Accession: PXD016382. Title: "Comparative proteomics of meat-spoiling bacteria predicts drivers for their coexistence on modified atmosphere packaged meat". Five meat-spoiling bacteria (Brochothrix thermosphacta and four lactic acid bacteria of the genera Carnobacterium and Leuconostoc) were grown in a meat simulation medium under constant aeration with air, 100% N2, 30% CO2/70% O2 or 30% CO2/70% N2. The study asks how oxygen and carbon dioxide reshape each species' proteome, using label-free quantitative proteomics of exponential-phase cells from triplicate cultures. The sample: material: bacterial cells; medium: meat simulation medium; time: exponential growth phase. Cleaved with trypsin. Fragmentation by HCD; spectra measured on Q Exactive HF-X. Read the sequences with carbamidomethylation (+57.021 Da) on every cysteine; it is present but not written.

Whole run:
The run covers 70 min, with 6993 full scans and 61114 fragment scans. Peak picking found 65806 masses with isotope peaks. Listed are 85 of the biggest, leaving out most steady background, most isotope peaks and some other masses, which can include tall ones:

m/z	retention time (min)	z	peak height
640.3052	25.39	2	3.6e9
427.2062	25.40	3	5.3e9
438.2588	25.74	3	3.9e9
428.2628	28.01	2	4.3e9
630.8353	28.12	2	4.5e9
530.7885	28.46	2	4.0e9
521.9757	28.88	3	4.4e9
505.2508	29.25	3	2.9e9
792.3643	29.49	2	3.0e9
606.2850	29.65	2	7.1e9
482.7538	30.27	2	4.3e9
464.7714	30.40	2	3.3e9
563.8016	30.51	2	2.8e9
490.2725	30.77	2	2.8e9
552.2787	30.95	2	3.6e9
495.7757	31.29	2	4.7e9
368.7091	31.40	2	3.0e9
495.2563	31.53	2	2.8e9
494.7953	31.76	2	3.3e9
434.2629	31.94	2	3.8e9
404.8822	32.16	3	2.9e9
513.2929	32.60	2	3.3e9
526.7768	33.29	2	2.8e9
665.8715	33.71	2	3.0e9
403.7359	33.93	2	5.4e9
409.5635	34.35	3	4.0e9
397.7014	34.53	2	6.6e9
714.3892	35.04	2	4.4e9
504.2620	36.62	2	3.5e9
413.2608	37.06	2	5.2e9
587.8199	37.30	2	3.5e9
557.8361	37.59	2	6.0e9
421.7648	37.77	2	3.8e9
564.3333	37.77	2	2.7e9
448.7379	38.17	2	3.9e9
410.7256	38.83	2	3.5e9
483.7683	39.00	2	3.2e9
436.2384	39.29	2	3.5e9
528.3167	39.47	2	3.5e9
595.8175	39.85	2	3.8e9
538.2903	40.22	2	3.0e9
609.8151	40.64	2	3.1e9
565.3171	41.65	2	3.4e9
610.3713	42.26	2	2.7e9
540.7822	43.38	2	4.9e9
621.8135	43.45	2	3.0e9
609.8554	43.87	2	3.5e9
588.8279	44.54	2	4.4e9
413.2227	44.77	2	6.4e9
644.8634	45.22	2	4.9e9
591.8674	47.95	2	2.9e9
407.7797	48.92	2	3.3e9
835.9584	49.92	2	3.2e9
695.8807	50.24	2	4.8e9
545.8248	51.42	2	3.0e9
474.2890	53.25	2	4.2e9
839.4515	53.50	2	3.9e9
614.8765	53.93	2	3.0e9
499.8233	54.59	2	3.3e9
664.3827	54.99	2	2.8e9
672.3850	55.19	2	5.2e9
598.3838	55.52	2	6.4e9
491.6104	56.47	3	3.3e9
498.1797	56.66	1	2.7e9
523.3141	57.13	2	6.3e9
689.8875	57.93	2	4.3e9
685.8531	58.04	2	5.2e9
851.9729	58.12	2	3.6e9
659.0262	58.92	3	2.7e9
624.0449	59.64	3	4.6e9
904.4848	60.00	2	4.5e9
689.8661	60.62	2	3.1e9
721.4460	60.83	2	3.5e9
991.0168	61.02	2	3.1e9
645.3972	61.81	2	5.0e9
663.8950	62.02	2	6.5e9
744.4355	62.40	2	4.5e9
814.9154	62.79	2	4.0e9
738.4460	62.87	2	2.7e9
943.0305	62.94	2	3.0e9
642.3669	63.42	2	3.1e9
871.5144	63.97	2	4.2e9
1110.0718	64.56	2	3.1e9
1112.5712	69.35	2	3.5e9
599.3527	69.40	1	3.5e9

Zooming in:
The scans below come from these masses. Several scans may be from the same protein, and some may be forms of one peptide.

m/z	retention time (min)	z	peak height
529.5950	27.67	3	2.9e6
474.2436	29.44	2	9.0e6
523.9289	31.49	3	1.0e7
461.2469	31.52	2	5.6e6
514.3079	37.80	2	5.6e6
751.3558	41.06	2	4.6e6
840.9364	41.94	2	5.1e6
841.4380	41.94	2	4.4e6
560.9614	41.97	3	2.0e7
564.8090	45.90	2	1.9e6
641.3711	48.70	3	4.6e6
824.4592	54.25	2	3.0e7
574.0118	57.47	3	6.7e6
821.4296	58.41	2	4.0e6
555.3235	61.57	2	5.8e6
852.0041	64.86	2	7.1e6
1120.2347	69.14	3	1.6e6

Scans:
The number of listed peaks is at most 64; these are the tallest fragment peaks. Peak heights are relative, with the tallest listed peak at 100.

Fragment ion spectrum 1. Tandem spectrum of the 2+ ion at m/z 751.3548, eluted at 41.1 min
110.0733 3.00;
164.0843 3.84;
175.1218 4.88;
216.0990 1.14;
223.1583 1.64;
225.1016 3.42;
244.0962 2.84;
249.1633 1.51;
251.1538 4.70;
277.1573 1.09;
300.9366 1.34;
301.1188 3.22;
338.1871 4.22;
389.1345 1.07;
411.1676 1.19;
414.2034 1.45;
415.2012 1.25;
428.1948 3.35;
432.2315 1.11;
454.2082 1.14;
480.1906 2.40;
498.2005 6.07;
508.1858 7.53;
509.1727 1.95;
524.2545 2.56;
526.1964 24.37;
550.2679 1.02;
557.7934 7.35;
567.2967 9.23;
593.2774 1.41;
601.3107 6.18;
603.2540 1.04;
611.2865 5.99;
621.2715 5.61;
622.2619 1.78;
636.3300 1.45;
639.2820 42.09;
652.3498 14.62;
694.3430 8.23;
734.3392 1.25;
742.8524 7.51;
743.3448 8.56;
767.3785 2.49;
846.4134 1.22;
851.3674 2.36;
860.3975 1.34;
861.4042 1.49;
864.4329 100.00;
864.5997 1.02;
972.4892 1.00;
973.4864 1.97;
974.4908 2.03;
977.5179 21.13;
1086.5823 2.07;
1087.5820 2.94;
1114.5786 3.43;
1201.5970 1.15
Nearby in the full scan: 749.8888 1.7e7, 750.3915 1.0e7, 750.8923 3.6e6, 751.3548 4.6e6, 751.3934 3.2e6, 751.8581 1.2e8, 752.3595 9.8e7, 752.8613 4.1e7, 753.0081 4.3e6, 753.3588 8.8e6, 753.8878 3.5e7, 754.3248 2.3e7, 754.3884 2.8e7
Best hit: IYLDYQETDGER, weak
Peak identities: 175.1218 (y1 +R), 277.1573 (b2 +IY), 249.1633 (a2)

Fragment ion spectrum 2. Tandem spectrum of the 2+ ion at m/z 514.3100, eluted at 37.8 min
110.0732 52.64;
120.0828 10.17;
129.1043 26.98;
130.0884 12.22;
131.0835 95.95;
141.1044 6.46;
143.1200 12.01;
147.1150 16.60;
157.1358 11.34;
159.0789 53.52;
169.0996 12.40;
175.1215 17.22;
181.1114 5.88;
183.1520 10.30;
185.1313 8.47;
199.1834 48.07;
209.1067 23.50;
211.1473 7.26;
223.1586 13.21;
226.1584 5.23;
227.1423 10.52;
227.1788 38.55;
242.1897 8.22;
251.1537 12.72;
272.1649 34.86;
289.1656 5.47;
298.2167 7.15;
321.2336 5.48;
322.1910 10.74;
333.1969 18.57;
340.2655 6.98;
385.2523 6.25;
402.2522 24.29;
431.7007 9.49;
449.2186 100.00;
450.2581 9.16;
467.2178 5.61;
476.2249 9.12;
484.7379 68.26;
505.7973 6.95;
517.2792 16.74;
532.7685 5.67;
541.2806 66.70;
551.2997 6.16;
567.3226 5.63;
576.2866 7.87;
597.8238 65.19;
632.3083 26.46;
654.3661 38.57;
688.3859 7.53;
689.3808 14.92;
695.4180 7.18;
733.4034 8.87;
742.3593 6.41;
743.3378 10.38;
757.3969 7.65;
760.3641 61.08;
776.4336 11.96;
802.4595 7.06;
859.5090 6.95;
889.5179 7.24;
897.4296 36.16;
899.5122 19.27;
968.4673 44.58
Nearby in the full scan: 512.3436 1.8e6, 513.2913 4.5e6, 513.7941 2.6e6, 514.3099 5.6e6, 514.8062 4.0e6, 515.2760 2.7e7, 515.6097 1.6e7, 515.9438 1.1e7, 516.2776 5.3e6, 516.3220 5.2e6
Best hit: unknown

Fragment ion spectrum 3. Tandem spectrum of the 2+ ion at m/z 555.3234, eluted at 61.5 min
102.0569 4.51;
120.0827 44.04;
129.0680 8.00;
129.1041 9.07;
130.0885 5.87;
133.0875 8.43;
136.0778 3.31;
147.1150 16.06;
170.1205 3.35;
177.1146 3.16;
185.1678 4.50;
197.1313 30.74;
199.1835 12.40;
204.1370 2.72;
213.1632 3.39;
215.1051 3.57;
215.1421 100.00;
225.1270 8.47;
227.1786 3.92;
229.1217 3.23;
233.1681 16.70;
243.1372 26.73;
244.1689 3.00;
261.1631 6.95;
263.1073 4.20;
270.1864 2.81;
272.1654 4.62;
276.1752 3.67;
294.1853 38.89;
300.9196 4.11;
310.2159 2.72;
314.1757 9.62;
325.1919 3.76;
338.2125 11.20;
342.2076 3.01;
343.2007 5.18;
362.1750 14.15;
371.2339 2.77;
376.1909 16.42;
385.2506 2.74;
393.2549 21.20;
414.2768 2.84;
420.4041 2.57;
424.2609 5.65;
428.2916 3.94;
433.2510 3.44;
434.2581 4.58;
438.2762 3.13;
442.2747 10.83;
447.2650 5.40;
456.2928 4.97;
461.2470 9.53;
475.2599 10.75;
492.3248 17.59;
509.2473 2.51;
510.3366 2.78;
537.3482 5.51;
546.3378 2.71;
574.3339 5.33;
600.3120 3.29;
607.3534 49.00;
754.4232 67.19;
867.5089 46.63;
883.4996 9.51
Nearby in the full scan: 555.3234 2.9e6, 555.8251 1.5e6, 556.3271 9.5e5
Best hit: EILFDVVFK, very strong
Peak identities: 147.1150 (y1 +K), 294.1853 (y2 +F), 393.2549 (y3 +V), 492.3248 (y4 +V), 607.3534 (y5 +D), 754.4232 (y6 +F), 867.5089 (y7 +L), 434.2581 (y7²⁺), 243.1372 (b2 +EI), 129.1041 (y1-H2O), 130.0885 (y1-NH3), 276.1752 (y2-H2O), 225.1270 (b2-H2O), 338.2125 (b3-H2O), 600.3120 (b5-H2O), 102.0569 (a1), 215.1421 (a2), 199.1835 (int(IL-CO)), 215.1051 (int(DV)), 227.1786 (int(IL)), 233.1681 (int(LF-CO)), 261.1631 (int(LF)), 263.1073 (int(FD)), 314.1757 (int(DVV)), 362.1750 (int(FDV)), 376.1909 (int(LFD)), 461.2470 (int(FDVV)), 475.2599 (int(LFDV)), 120.0827 (imm. F)

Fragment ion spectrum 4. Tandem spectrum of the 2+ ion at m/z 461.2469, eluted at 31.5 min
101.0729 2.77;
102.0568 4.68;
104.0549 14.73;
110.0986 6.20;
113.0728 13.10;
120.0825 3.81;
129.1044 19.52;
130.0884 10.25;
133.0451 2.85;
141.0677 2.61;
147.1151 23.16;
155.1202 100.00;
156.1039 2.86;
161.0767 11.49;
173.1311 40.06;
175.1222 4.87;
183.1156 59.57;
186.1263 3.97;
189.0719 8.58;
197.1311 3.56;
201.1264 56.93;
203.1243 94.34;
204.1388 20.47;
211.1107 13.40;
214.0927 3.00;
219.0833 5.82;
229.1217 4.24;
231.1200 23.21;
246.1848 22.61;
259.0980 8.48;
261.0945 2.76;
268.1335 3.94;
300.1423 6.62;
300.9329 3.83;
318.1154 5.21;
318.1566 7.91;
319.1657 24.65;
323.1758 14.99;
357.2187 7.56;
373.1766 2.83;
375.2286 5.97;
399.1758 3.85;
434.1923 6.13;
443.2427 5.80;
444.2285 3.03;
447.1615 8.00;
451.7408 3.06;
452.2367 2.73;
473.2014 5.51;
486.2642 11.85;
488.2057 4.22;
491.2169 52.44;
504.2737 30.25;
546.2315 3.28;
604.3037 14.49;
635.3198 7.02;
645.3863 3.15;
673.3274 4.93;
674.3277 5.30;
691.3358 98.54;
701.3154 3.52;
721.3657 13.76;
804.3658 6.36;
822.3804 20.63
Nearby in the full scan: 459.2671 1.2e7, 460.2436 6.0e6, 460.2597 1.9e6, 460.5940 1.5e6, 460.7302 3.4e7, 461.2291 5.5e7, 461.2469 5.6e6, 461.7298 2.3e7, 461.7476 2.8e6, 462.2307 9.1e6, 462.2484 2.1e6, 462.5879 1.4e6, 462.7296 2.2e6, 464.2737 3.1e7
Best hit: TVSMINEK, moderate
Peak identities: 147.1151 (y1 +K), 721.3657 (y6), 201.1264 (b2 +TV), 130.0884 (y1-NH3), 373.1766 (y3-NH3), 486.2642 (y4-NH3), 183.1156 (b2-H2O), 173.1311 (a2), 452.2367 (p-H2O²⁺), 104.0549 (imm. M)

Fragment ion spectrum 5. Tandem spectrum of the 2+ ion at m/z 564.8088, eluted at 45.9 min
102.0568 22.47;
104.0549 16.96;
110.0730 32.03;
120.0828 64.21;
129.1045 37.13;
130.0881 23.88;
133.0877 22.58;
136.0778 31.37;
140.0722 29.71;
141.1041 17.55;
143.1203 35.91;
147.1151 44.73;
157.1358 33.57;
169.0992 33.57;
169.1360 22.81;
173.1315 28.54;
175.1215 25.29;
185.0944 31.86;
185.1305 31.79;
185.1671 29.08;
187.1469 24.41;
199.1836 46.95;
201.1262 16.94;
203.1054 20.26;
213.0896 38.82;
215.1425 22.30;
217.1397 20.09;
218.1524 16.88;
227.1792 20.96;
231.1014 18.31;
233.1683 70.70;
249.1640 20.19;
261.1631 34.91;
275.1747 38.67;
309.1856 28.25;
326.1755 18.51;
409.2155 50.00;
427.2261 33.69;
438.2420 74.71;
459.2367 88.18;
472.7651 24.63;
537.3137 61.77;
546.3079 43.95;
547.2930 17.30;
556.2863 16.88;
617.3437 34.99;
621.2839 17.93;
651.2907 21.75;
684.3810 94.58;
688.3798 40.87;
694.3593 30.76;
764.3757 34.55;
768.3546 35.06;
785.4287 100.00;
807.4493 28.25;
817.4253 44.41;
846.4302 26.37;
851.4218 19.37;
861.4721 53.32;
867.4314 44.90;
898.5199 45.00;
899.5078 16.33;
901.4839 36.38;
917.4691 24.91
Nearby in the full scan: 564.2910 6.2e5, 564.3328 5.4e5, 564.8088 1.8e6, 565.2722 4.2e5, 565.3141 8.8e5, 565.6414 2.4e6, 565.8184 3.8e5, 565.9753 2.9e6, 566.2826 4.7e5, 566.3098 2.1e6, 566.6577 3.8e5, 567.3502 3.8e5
Best hit: ETLTFVYGAK, very strong
Peak identities: 147.1151 (y1 +K), 218.1524 (y2 +A), 275.1747 (y3 +G), 438.2420 (y4 +Y), 537.3137 (y5 +V), 684.3810 (y6 +F), 785.4287 (y7 +T), 898.5199 (y8 +L), 231.1014 (b2 +ET), 129.1045 (y1-H2O), 130.0881 (y1-NH3), 201.1262 (y2-NH3), 213.0896 (b2-H2O), 326.1755 (b3-H2O), 427.2261 (b4-H2O), 102.0568 (a1), 203.1054 (a2), 556.2863 (p-NH3²⁺), 120.0828 (imm. F), 136.0778 (imm. Y)
Further peaks fit a co-eluting peptide: VTHIENLAEAASNIGR, 3+, precursor 565.64. Ions: 175.1215 (y1), 546.3079 (y5), 617.3437 (y6), 688.3798 (y7), 694.3593 (b6), 807.4493 (b7), 817.4253 (y8)

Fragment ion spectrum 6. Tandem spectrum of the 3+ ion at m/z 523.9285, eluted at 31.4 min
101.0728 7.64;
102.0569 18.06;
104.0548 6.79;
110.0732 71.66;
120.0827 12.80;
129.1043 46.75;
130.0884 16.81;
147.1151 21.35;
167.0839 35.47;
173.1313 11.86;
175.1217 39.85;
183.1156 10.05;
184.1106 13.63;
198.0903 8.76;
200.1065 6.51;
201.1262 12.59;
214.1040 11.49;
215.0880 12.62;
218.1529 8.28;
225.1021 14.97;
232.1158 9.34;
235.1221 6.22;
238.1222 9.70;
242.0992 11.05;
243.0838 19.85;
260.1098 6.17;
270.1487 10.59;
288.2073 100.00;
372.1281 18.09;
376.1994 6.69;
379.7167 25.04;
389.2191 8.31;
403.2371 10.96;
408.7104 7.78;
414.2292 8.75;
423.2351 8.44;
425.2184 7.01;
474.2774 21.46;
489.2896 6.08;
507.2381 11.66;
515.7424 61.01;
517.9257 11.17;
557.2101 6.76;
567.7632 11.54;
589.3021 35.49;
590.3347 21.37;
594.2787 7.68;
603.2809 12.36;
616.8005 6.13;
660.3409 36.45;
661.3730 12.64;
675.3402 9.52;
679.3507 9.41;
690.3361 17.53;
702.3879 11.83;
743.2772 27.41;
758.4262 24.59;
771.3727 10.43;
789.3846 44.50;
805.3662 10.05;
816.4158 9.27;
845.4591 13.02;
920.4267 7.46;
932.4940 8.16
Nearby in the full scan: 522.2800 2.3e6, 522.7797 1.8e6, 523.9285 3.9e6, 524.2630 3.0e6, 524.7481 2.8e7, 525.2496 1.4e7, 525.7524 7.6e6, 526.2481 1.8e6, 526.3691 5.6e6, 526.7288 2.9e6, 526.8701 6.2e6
Best hit: HSLSPTMHNEAFAK, very strong
Peak identities: 147.1151 (y1 +K), 218.1529 (y2 +A), 183.1156 (y3²⁺ +F), 679.3507 (y6 +NEA), 816.4158 (y7 +H), 408.7104 (y7²⁺), 616.8005 (y11²⁺), 225.1021 (b2 +HS), 425.2184 (b4 +LS), 567.7632 (b10²⁺), 603.2809 (b11²⁺ +A), 129.1043 (y1-H2O), 130.0884 (y1-NH3), 201.1262 (y2-NH3), 594.2787 (b11-H2O²⁺), 517.9257 (p-H2O³⁺), 102.0569 (imm. E), 104.0548 (imm. M), 110.0732 (imm. H), 120.0827 (imm. F)
Further peaks fit a co-eluting peptide: QMEADADIR, 2+, precursor 524.75. Ions: 175.1217 (y1), 260.1098 (b2), 288.2073 (y2), 403.2371 (y3), 474.2774 (y4), 589.3021 (y5), 660.3409 (y6), 789.3846 (y7), 920.4267 (y8)

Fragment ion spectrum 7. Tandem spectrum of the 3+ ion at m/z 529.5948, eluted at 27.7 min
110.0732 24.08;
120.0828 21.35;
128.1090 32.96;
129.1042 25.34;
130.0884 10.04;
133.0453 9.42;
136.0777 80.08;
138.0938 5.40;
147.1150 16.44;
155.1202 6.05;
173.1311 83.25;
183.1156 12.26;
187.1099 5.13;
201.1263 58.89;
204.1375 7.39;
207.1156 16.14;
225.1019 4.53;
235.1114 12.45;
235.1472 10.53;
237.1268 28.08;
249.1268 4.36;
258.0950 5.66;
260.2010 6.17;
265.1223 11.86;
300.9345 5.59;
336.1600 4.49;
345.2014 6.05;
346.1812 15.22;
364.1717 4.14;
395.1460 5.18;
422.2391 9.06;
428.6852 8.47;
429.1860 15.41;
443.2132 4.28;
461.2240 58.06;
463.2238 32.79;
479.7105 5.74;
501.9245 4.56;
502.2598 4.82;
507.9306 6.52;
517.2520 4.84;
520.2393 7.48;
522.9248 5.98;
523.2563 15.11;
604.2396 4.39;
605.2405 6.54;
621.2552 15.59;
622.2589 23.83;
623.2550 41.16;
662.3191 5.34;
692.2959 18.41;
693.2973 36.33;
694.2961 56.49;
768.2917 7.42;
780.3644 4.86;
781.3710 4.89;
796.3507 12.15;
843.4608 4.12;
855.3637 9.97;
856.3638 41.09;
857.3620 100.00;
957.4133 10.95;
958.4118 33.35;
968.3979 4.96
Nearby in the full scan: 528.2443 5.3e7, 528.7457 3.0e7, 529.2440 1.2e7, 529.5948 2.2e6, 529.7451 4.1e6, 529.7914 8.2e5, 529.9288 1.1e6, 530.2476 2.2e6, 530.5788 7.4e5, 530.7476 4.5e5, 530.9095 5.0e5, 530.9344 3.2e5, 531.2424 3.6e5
Best hit: no peptide assigned

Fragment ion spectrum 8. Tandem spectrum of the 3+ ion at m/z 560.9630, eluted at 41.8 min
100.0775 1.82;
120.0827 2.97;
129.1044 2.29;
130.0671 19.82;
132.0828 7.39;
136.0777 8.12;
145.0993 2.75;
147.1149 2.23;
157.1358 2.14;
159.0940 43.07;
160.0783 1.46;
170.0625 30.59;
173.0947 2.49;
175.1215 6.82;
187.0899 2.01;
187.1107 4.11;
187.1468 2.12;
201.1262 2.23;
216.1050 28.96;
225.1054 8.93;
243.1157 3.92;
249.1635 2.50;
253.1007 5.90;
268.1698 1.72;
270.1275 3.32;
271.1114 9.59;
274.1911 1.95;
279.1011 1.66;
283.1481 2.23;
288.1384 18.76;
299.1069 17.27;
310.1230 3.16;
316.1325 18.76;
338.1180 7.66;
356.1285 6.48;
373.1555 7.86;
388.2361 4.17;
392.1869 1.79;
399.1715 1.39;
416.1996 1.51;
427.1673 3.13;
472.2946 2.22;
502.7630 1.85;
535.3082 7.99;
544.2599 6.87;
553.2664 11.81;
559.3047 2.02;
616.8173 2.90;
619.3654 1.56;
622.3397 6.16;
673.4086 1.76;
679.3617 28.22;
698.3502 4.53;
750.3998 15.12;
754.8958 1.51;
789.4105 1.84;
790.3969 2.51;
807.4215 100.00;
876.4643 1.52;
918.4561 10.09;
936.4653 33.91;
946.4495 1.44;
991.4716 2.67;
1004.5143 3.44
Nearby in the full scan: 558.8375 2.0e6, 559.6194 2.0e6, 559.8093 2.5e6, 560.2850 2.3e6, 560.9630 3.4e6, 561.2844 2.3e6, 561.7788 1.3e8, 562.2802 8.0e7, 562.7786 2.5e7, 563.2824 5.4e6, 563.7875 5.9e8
Best hit: ATLYDISDEEQLRK, strong
Peak identities: 147.1149 (y1 +K), 673.4086 (y5), 1004.5143 (y8 +SDE), 502.7630 (y8²⁺), 559.3047 (y9²⁺ +I), 616.8173 (y10²⁺ +D), 698.3502 (y11²⁺ +Y), 754.8958 (y12²⁺ +L), 173.0947 (b2 +AT), 129.1044 (y1-H2O), 268.1698 (b3-H2O), 145.0993 (a2), 136.0777 (imm. Y)
Further peaks fit a co-eluting peptide: WEGAGSFNVR, 2+, precursor 561.78. Ions: 175.1215 (y1), 274.1911 (y2), 316.1325 (b2), 373.1555 (b3), 388.2361 (y3), 535.3082 (y4), 622.3397 (y5), 679.3617 (y6), 750.3998 (y7), 807.4215 (y8), 936.4653 (y9)

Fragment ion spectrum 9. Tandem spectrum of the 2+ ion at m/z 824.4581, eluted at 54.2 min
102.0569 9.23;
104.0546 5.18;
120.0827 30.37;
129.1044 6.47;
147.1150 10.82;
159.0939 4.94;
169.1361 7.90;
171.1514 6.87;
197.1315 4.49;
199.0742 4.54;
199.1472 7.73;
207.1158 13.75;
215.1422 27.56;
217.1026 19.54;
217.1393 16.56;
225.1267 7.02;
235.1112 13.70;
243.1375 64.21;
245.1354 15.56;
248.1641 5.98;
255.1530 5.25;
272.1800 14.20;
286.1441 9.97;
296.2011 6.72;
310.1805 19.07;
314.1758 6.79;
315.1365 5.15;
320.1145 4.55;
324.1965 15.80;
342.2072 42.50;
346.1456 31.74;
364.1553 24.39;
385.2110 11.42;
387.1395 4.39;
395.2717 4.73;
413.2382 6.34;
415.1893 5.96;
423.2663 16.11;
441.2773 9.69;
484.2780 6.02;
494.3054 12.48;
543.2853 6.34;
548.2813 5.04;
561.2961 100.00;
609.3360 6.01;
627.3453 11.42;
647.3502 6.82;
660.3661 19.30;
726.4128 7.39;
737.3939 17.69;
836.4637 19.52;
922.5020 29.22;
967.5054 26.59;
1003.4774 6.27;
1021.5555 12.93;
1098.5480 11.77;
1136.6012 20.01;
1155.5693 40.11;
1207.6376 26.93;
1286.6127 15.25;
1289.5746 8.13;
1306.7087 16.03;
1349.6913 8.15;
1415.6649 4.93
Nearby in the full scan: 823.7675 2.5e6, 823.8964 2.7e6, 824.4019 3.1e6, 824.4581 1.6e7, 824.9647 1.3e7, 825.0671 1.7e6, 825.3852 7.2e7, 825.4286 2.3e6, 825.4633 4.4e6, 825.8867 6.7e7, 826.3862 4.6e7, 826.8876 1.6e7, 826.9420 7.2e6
Best hit: ELVVADVVYVPSETK, very strong
Peak identities: 147.1150 (y1 +K), 248.1641 (y2 +T), 561.2961 (y5 +PSE), 660.3661 (y6 +V), 922.5020 (y8 +VY), 1136.6012 (y10 +DV), 1207.6376 (y11 +A), 1306.7087 (y12 +V), 243.1375 (b2 +EL), 342.2072 (b3 +V), 441.2773 (b4 +V), 627.3453 (b6 +AD), 726.4128 (b7 +V), 129.1044 (y1-H2O), 543.2853 (y5-H2O), 225.1267 (b2-H2O), 324.1965 (b3-H2O), 423.2663 (b4-H2O), 494.3054 (b5-H2O), 609.3360 (b6-H2O), 102.0569 (a1), 215.1422 (a2), 169.1361 (int(VP-CO)), 171.1514 (int(VV-CO)), 197.1315 (int(VP)), 199.1472 (int(VV)), 286.1441 (int(VAD)), 314.1758 (int(DVV)), 385.2110 (int(VVAD)), 415.1893 (int(PSET))
Further peaks fit a co-eluting peptide: FSEMGMMVNEAIYK, 2+, precursor 825.39. Ions: 235.1112 (b2), 310.1805 (y2), 364.1553 (b3), 737.3939 (y6), 836.4637 (y7), 967.5054 (y8), 1098.5480 (y9), 1155.5693 (y10), 1286.6127 (y11), 1415.6649 (y12)

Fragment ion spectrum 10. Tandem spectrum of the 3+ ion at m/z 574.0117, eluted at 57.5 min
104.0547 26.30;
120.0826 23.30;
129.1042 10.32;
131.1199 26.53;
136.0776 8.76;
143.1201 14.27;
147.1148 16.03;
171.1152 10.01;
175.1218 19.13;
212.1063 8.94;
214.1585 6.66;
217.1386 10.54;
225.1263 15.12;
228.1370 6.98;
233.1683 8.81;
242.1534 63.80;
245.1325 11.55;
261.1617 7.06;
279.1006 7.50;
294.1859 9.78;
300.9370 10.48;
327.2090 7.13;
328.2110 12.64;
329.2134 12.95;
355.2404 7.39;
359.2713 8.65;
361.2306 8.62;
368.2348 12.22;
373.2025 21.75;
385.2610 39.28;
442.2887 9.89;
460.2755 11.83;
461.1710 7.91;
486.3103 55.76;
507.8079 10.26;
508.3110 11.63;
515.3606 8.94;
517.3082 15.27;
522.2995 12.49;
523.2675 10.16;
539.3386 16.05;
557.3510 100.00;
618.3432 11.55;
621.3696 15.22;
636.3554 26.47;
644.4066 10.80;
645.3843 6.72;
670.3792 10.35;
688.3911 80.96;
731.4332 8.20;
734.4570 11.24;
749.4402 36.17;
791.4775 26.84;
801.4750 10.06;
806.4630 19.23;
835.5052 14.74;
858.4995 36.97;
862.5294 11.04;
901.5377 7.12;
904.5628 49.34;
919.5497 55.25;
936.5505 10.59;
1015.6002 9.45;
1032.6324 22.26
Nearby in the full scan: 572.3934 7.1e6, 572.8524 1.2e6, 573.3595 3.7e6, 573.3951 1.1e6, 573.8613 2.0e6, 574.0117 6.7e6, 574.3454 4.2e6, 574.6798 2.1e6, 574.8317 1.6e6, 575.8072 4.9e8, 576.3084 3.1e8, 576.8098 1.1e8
Best hit: LNGHTILIGLMATPIR, very strong
Peak identities: 175.1218 (y1 +R), 385.2610 (y3 +PI), 486.3103 (y4 +T), 557.3510 (y5 +A), 688.3911 (y6 +M), 801.4750 (y7 +L), 858.4995 (y8 +G), 228.1370 (b2 +LN), 523.2675 (b5 +GHT), 636.3554 (b6 +I), 749.4402 (b7 +L), 862.5294 (b8 +I), 919.5497 (b9 +G), 460.2755 (b9²⁺), 1032.6324 (b10 +L), 368.2348 (y3-NH3), 539.3386 (y5-H2O), 670.3792 (y6-H2O), 618.3432 (b6-H2O), 731.4332 (b7-H2O), 901.5377 (b9-H2O), 1015.6002 (b10-NH3), 508.3110 (b10-NH3²⁺), 143.1201 (int(IG-CO)), 171.1152 (int(IG)), 104.0547 (imm. M)

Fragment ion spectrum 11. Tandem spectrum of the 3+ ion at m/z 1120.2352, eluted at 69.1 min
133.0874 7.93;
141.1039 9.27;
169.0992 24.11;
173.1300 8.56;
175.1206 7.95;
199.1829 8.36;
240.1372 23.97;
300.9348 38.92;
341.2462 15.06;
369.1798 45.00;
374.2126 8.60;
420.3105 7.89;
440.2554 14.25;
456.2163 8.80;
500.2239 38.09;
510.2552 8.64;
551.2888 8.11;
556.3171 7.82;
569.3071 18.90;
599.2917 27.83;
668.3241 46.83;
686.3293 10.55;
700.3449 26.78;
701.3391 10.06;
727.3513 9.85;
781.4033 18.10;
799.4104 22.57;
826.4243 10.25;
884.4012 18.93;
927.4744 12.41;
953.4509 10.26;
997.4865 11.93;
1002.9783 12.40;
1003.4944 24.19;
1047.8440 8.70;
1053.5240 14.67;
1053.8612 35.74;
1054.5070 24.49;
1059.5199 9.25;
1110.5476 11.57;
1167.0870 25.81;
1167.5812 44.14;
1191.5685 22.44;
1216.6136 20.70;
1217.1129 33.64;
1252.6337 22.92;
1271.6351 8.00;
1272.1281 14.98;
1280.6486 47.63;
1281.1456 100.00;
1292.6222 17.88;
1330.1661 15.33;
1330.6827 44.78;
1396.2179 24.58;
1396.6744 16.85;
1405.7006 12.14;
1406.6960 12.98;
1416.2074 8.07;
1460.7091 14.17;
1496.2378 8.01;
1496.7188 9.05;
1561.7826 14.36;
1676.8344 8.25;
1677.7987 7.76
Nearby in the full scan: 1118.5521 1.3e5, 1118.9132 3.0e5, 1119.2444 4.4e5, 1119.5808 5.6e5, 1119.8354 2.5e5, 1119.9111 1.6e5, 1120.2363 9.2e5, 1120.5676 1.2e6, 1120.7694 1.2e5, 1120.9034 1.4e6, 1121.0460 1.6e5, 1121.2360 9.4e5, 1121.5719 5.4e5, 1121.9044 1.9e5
Best hit: LSPAAEMVGAVNTIVNDDGVLTGHITDGTGFMR, very strong
Peak identities: 175.1206 (y1 +R), 510.2552 (y4 +GFM), 668.3241 (y6 +GT), 884.4012 (y8 +TD), 997.4865 (y9 +I), 1191.5685 (y11 +GH), 1292.6222 (y12 +T), 1405.7006 (y13 +L), 1561.7826 (y15 +GV), 781.4033 (y15²⁺), 1676.8344 (y16 +D), 953.4509 (y18²⁺ +ND), 1002.9783 (y19²⁺ +V), 1059.5199 (y20²⁺ +I), 1167.0870 (y22²⁺ +NT), 1216.6136 (y23²⁺ +V), 1280.6486 (y25²⁺ +GA), 1330.1661 (y26²⁺ +V), 1053.5240 (y31³⁺), 440.2554 (b5), 569.3071 (b6 +E), 700.3449 (b7 +M), 799.4104 (b8 +V), 927.4744 (b10 +GA), 1271.6351 (y25-H2O²⁺), 1272.1281 (y25-NH3²⁺), 551.2888 (b6-H2O), 1416.2074 (b29-H2O²⁺), 173.1300 (a2), 240.1372 (int(PAA)), 369.1798 (int(PAAE)), 500.2239 (int(PAAEM)), 599.2917 (int(PAAEMV)), 1053.8612 (y31³⁺ isotope), 1167.5812 (y22²⁺ isotope), 1217.1129 (y23²⁺ isotope), 1281.1456 (y25²⁺ isotope), 1406.6960 (y13 isotope)

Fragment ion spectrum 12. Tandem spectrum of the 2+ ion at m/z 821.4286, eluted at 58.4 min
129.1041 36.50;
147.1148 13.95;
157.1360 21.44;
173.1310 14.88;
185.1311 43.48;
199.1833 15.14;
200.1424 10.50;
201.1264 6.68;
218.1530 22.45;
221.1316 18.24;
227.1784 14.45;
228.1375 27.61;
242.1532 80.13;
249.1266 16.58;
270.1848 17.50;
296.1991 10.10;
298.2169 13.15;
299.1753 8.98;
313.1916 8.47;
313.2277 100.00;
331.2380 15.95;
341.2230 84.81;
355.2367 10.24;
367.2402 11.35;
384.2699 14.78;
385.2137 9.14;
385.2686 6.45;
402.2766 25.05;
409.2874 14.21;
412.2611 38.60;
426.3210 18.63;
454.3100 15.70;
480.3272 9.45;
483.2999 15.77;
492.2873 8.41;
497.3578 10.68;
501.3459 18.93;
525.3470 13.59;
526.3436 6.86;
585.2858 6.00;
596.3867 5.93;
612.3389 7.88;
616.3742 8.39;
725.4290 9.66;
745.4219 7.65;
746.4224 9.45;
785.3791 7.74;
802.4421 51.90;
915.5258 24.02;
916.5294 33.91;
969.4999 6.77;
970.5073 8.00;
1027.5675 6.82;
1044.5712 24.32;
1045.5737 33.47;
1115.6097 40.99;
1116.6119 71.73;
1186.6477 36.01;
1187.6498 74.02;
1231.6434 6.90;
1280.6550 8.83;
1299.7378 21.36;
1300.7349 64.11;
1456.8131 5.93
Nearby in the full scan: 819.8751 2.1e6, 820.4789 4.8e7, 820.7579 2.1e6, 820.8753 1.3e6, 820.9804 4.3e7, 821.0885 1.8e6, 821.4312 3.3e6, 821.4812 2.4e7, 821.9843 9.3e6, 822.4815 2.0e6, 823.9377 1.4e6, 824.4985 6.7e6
Best hit: TFIGDYTIELDNLK, weak
Peak identities: 147.1148 (y1 +K), 1280.6550 (y11), 249.1266 (b2 +TF), 221.1316 (a2)

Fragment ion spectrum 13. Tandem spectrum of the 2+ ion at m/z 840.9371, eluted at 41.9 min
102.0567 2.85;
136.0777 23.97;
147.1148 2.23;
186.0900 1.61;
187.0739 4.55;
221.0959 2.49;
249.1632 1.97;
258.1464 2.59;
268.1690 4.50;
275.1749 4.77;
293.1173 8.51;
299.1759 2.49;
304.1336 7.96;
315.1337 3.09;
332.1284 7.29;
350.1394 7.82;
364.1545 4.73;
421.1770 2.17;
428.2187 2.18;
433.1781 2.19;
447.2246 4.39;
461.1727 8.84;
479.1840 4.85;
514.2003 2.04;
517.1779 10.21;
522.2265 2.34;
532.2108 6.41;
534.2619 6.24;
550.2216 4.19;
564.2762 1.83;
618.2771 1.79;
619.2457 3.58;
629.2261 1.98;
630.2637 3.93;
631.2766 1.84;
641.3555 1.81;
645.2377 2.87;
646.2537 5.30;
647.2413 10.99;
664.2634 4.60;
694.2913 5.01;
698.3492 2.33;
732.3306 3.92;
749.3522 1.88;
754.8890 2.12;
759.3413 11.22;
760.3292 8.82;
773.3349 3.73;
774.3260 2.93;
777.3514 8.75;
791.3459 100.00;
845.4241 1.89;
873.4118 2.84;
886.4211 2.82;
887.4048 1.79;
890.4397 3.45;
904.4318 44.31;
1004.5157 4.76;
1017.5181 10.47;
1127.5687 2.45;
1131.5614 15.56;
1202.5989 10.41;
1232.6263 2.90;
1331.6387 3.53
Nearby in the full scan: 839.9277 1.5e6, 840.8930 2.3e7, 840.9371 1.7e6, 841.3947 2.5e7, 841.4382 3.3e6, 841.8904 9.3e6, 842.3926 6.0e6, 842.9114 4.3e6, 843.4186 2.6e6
The same neutral mass as scan 8, in a different charge state and at about the same time. Shared peaks include scan 8's y1, y8, y11²⁺ and y12²⁺.
Best hit: ATLYDISDEEQLRK, strong
Peak identities: 147.1148 (y1 +K), 1004.5157 (y8), 1232.6263 (y10 +DI), 698.3492 (y11²⁺ +Y), 754.8890 (y12²⁺ +L), 564.2762 (b5), 268.1690 (b3-H2O), 102.0567 (imm. E), 136.0777 (imm. Y)
Further peaks fit a co-eluting peptide: EGYEANILPCSGDQK, 2+, precursor 840.89. Ions: 187.0739 (b2), 275.1749 (y2), 350.1394 (b3), 447.2246 (y4), 479.1840 (b4), 534.2619 (y5), 550.2216 (b5), 664.2634 (b6), 694.2913 (y6), 777.3514 (b7), 791.3459 (y7), 890.4397 (b8), 904.4318 (y8), 1017.5181 (y9), 1131.5614 (y10), 1202.5989 (y11), 1331.6387 (y12)

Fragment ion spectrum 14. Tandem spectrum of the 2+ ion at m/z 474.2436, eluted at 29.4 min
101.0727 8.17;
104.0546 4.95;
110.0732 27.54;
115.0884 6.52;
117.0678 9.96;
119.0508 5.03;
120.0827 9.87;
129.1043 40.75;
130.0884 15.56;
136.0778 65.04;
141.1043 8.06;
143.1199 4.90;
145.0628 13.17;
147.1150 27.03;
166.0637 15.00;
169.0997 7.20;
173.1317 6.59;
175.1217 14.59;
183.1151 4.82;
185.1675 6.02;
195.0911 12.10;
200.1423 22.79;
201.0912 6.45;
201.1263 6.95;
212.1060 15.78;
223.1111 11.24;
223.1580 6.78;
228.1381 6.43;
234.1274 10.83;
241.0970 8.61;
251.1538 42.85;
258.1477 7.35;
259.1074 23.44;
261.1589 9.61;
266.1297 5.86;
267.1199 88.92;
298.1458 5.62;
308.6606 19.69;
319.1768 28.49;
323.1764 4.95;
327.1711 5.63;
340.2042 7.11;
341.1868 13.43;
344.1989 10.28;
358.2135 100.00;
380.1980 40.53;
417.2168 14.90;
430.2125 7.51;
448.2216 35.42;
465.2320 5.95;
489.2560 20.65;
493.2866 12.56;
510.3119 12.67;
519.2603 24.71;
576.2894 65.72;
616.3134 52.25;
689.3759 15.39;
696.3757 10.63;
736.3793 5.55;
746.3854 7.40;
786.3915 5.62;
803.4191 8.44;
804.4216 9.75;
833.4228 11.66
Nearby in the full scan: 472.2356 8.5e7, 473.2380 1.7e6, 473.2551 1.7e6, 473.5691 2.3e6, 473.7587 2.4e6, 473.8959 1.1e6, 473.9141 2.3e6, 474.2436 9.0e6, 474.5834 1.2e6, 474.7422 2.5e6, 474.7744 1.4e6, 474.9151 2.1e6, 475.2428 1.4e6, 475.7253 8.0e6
Best hit: GSNISMPNK, very strong
Peak identities: 147.1150 (y1 +K), 261.1589 (y2 +N), 358.2135 (y3 +P), 489.2560 (y4 +M), 576.2894 (y5 +S), 689.3759 (y6 +I), 803.4191 (y7 +N), 145.0628 (b2 +GS), 259.1074 (b3 +N), 129.1043 (y1-H2O), 130.0884 (y1-NH3), 340.2042 (y3-H2O), 341.1868 (y3-NH3), 786.3915 (y7-NH3), 241.0970 (b3-H2O), 117.0678 (a2), 465.2320 (p-H2O²⁺), 104.0546 (imm. M)

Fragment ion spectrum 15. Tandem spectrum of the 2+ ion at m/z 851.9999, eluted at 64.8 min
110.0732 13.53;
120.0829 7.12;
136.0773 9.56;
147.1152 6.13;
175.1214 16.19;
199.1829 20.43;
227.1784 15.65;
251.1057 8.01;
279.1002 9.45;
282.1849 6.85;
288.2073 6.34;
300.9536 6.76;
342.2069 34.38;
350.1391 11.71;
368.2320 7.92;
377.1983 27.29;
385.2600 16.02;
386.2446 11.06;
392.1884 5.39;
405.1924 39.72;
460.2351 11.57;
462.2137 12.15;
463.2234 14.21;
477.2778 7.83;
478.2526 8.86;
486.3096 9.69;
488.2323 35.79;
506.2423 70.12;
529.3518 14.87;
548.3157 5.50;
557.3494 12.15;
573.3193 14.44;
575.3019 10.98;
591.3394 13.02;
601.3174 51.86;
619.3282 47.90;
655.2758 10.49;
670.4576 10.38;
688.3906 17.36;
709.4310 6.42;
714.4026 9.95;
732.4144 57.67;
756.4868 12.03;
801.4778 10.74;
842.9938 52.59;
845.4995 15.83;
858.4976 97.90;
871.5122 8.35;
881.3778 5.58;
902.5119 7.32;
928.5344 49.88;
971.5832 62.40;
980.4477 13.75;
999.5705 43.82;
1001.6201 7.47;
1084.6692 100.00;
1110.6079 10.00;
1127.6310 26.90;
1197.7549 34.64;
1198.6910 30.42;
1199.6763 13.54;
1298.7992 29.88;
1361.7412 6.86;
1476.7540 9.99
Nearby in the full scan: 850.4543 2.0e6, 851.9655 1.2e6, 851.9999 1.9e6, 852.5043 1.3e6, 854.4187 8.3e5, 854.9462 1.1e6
Relative to scan 10, the neutral mass is about 17.03 Da lighter. Shared peaks include that scan's y1, y3, y4, y5, y6, y7 and y8. Shifted by that mass: that scan's b5 to 506.2423, b6 to 619.3282, b7 to 732.4144, b8 to 845.4995.
Best hit: LN(-nh3)GHTILIGLMATPIR, moderate
Peak identities: 175.1214 (y1 +R), 288.2073 (y2 +I), 385.2600 (y3 +P), 486.3096 (y4 +T), 557.3494 (y5 +A), 688.3906 (y6 +M), 801.4778 (y7 +L), 858.4976 (y8 +G), 971.5832 (y9 +I), 1084.6692 (y10 +L), 1197.7549 (y11 +I), 1298.7992 (y12 +T), 405.1924 (b4), 506.2423 (b5 +T), 619.3282 (b6 +I), 732.4144 (b7 +L), 845.4995 (b8 +I), 368.2320 (y3-NH3), 709.4310 (y13-H2O²⁺), 251.1057 (b3-NH3), 488.2323 (b5-H2O), 601.3174 (b6-H2O), 714.4026 (b7-H2O), 1199.6763 (b12-H2O), 377.1983 (a4), 842.9938 (p-H2O²⁺), 199.1829 (int(IL-CO)), 227.1784 (int(IL)), 110.0732 (imm. H)

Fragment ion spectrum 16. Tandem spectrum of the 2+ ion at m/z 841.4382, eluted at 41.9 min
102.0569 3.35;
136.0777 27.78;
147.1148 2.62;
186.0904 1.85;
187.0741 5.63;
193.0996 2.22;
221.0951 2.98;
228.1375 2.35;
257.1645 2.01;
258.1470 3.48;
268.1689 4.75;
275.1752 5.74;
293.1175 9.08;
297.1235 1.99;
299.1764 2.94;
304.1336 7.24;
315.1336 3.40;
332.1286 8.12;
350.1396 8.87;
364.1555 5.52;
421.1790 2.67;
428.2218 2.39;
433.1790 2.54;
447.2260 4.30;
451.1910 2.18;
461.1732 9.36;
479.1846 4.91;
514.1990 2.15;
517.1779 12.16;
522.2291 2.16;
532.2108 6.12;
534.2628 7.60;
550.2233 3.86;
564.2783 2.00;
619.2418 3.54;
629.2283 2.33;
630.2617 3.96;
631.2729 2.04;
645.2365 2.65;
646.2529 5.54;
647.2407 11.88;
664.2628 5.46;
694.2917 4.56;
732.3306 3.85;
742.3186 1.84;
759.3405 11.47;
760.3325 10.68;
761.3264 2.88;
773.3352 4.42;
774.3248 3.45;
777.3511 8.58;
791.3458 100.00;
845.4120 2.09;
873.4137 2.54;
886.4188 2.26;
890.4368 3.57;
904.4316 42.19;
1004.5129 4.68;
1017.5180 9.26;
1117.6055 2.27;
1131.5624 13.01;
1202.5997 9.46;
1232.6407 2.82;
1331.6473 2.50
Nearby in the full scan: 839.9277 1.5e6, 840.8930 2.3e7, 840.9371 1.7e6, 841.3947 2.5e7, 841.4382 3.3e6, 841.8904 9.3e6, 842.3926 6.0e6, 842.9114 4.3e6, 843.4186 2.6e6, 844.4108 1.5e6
Best hit: ATLYDISDEEQLRK via the M+1 peak, very weak
Peak identities: 147.1148 (y1 +K), 1004.5129 (y8), 1117.6055 (y9 +I), 268.1689 (b3-H2O), 136.0777 (imm. Y)

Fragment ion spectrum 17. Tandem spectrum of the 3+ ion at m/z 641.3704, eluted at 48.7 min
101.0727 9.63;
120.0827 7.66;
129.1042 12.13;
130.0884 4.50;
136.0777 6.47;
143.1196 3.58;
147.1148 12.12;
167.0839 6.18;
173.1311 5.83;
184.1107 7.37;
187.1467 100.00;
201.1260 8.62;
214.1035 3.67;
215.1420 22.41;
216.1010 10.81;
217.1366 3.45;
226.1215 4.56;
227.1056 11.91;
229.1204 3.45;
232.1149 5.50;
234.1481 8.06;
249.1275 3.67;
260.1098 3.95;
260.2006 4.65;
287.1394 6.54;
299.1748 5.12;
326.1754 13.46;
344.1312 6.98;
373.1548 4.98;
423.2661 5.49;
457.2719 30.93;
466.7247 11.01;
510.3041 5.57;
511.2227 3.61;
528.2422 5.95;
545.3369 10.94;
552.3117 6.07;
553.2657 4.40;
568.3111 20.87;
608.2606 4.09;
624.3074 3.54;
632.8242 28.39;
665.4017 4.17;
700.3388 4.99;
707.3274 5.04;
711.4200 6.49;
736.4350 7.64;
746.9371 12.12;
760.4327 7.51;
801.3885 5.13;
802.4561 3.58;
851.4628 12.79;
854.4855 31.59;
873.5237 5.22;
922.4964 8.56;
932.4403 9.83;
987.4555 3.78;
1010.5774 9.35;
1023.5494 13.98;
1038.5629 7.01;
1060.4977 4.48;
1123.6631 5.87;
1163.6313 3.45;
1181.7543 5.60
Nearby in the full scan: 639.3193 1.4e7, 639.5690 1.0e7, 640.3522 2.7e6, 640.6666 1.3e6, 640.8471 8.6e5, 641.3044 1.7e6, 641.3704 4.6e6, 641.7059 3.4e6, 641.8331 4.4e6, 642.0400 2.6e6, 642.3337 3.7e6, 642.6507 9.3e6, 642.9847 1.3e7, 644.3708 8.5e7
Best hit: TISQAAQVLHLSQPTLSK, very strong
Peak identities: 147.1148 (y1 +K), 234.1481 (y2 +S), 545.3369 (y5 +PTL), 760.4327 (y7 +SQ), 873.5237 (y8 +L), 1010.5774 (y9 +H), 1123.6631 (y10 +L), 711.4200 (y13²⁺ +AQV), 746.9371 (y14²⁺ +A), 854.4855 (y16²⁺ +SQ), 215.1420 (b2 +TI), 129.1042 (y1-H2O), 130.0884 (y1-NH3), 802.4561 (y15-NH3²⁺), 187.1467 (a2), 287.1394 (int(SQA)), 299.1748 (int(AQV)), 101.0727 (imm. Q)

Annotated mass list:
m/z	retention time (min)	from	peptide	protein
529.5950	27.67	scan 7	unlabelled	-
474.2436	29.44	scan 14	GSNISMPNK	aroE
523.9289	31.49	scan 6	HSLSPTMHNEAFAK	aroE
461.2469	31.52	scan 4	TVSMINEK (uncertain)	aroE, if the peptide is right
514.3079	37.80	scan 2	unlabelled	-
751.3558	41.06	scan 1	IYLDYQETDGER (uncertain)	DUF488 domain-containing protein (A0A4R9CI11), if the peptide is right
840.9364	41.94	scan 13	ATLYDISDEEQLRK	aroE
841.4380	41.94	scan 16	ATLYDISDEEQLRK via the M+1 peak (only a guess)	aroE, if the peptide is right
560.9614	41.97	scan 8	ATLYDISDEEQLRK	aroE
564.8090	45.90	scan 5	ETLTFVYGAK	DUF488 domain-containing protein (A0A4R9CI11)
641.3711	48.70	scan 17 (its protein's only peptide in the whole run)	TISQAAQVLHLSQPTLSK	LysR family transcriptional regulator (A0AAW8RCZ8) (rests on one peptide)
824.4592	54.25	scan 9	ELVVADVVYVPSETK	aroE
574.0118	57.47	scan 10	LNGHTILIGLMATPIR	aroE
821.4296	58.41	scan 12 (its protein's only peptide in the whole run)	TFIGDYTIELDNLK (uncertain)	DNA-binding response regulator (A0A7Z8G661), if the peptide is right (rests on one peptide)
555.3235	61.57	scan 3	EILFDVVFK	Uncharacterized protein (A0A2R8A172)
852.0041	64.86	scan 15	LN(-nh3)GHTILIGLMATPIR (uncertain)	aroE, if the peptide is right
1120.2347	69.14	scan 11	LSPAAEMVGAVNTIVNDDGVLTGHITDGTGFMR	aroE

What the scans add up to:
- Scans 6, 8, 9, 10, 11, 13 and 14: 6 peptides of Shikimate dehydrogenase (NADP(+)) (aroE, A0A7Z8G3W0). These scans cover residues 5-34, 65-73, 83-115, 181-194 and 228-242 of its 288 residues. Scans 4, 15 and 16 may belong here too.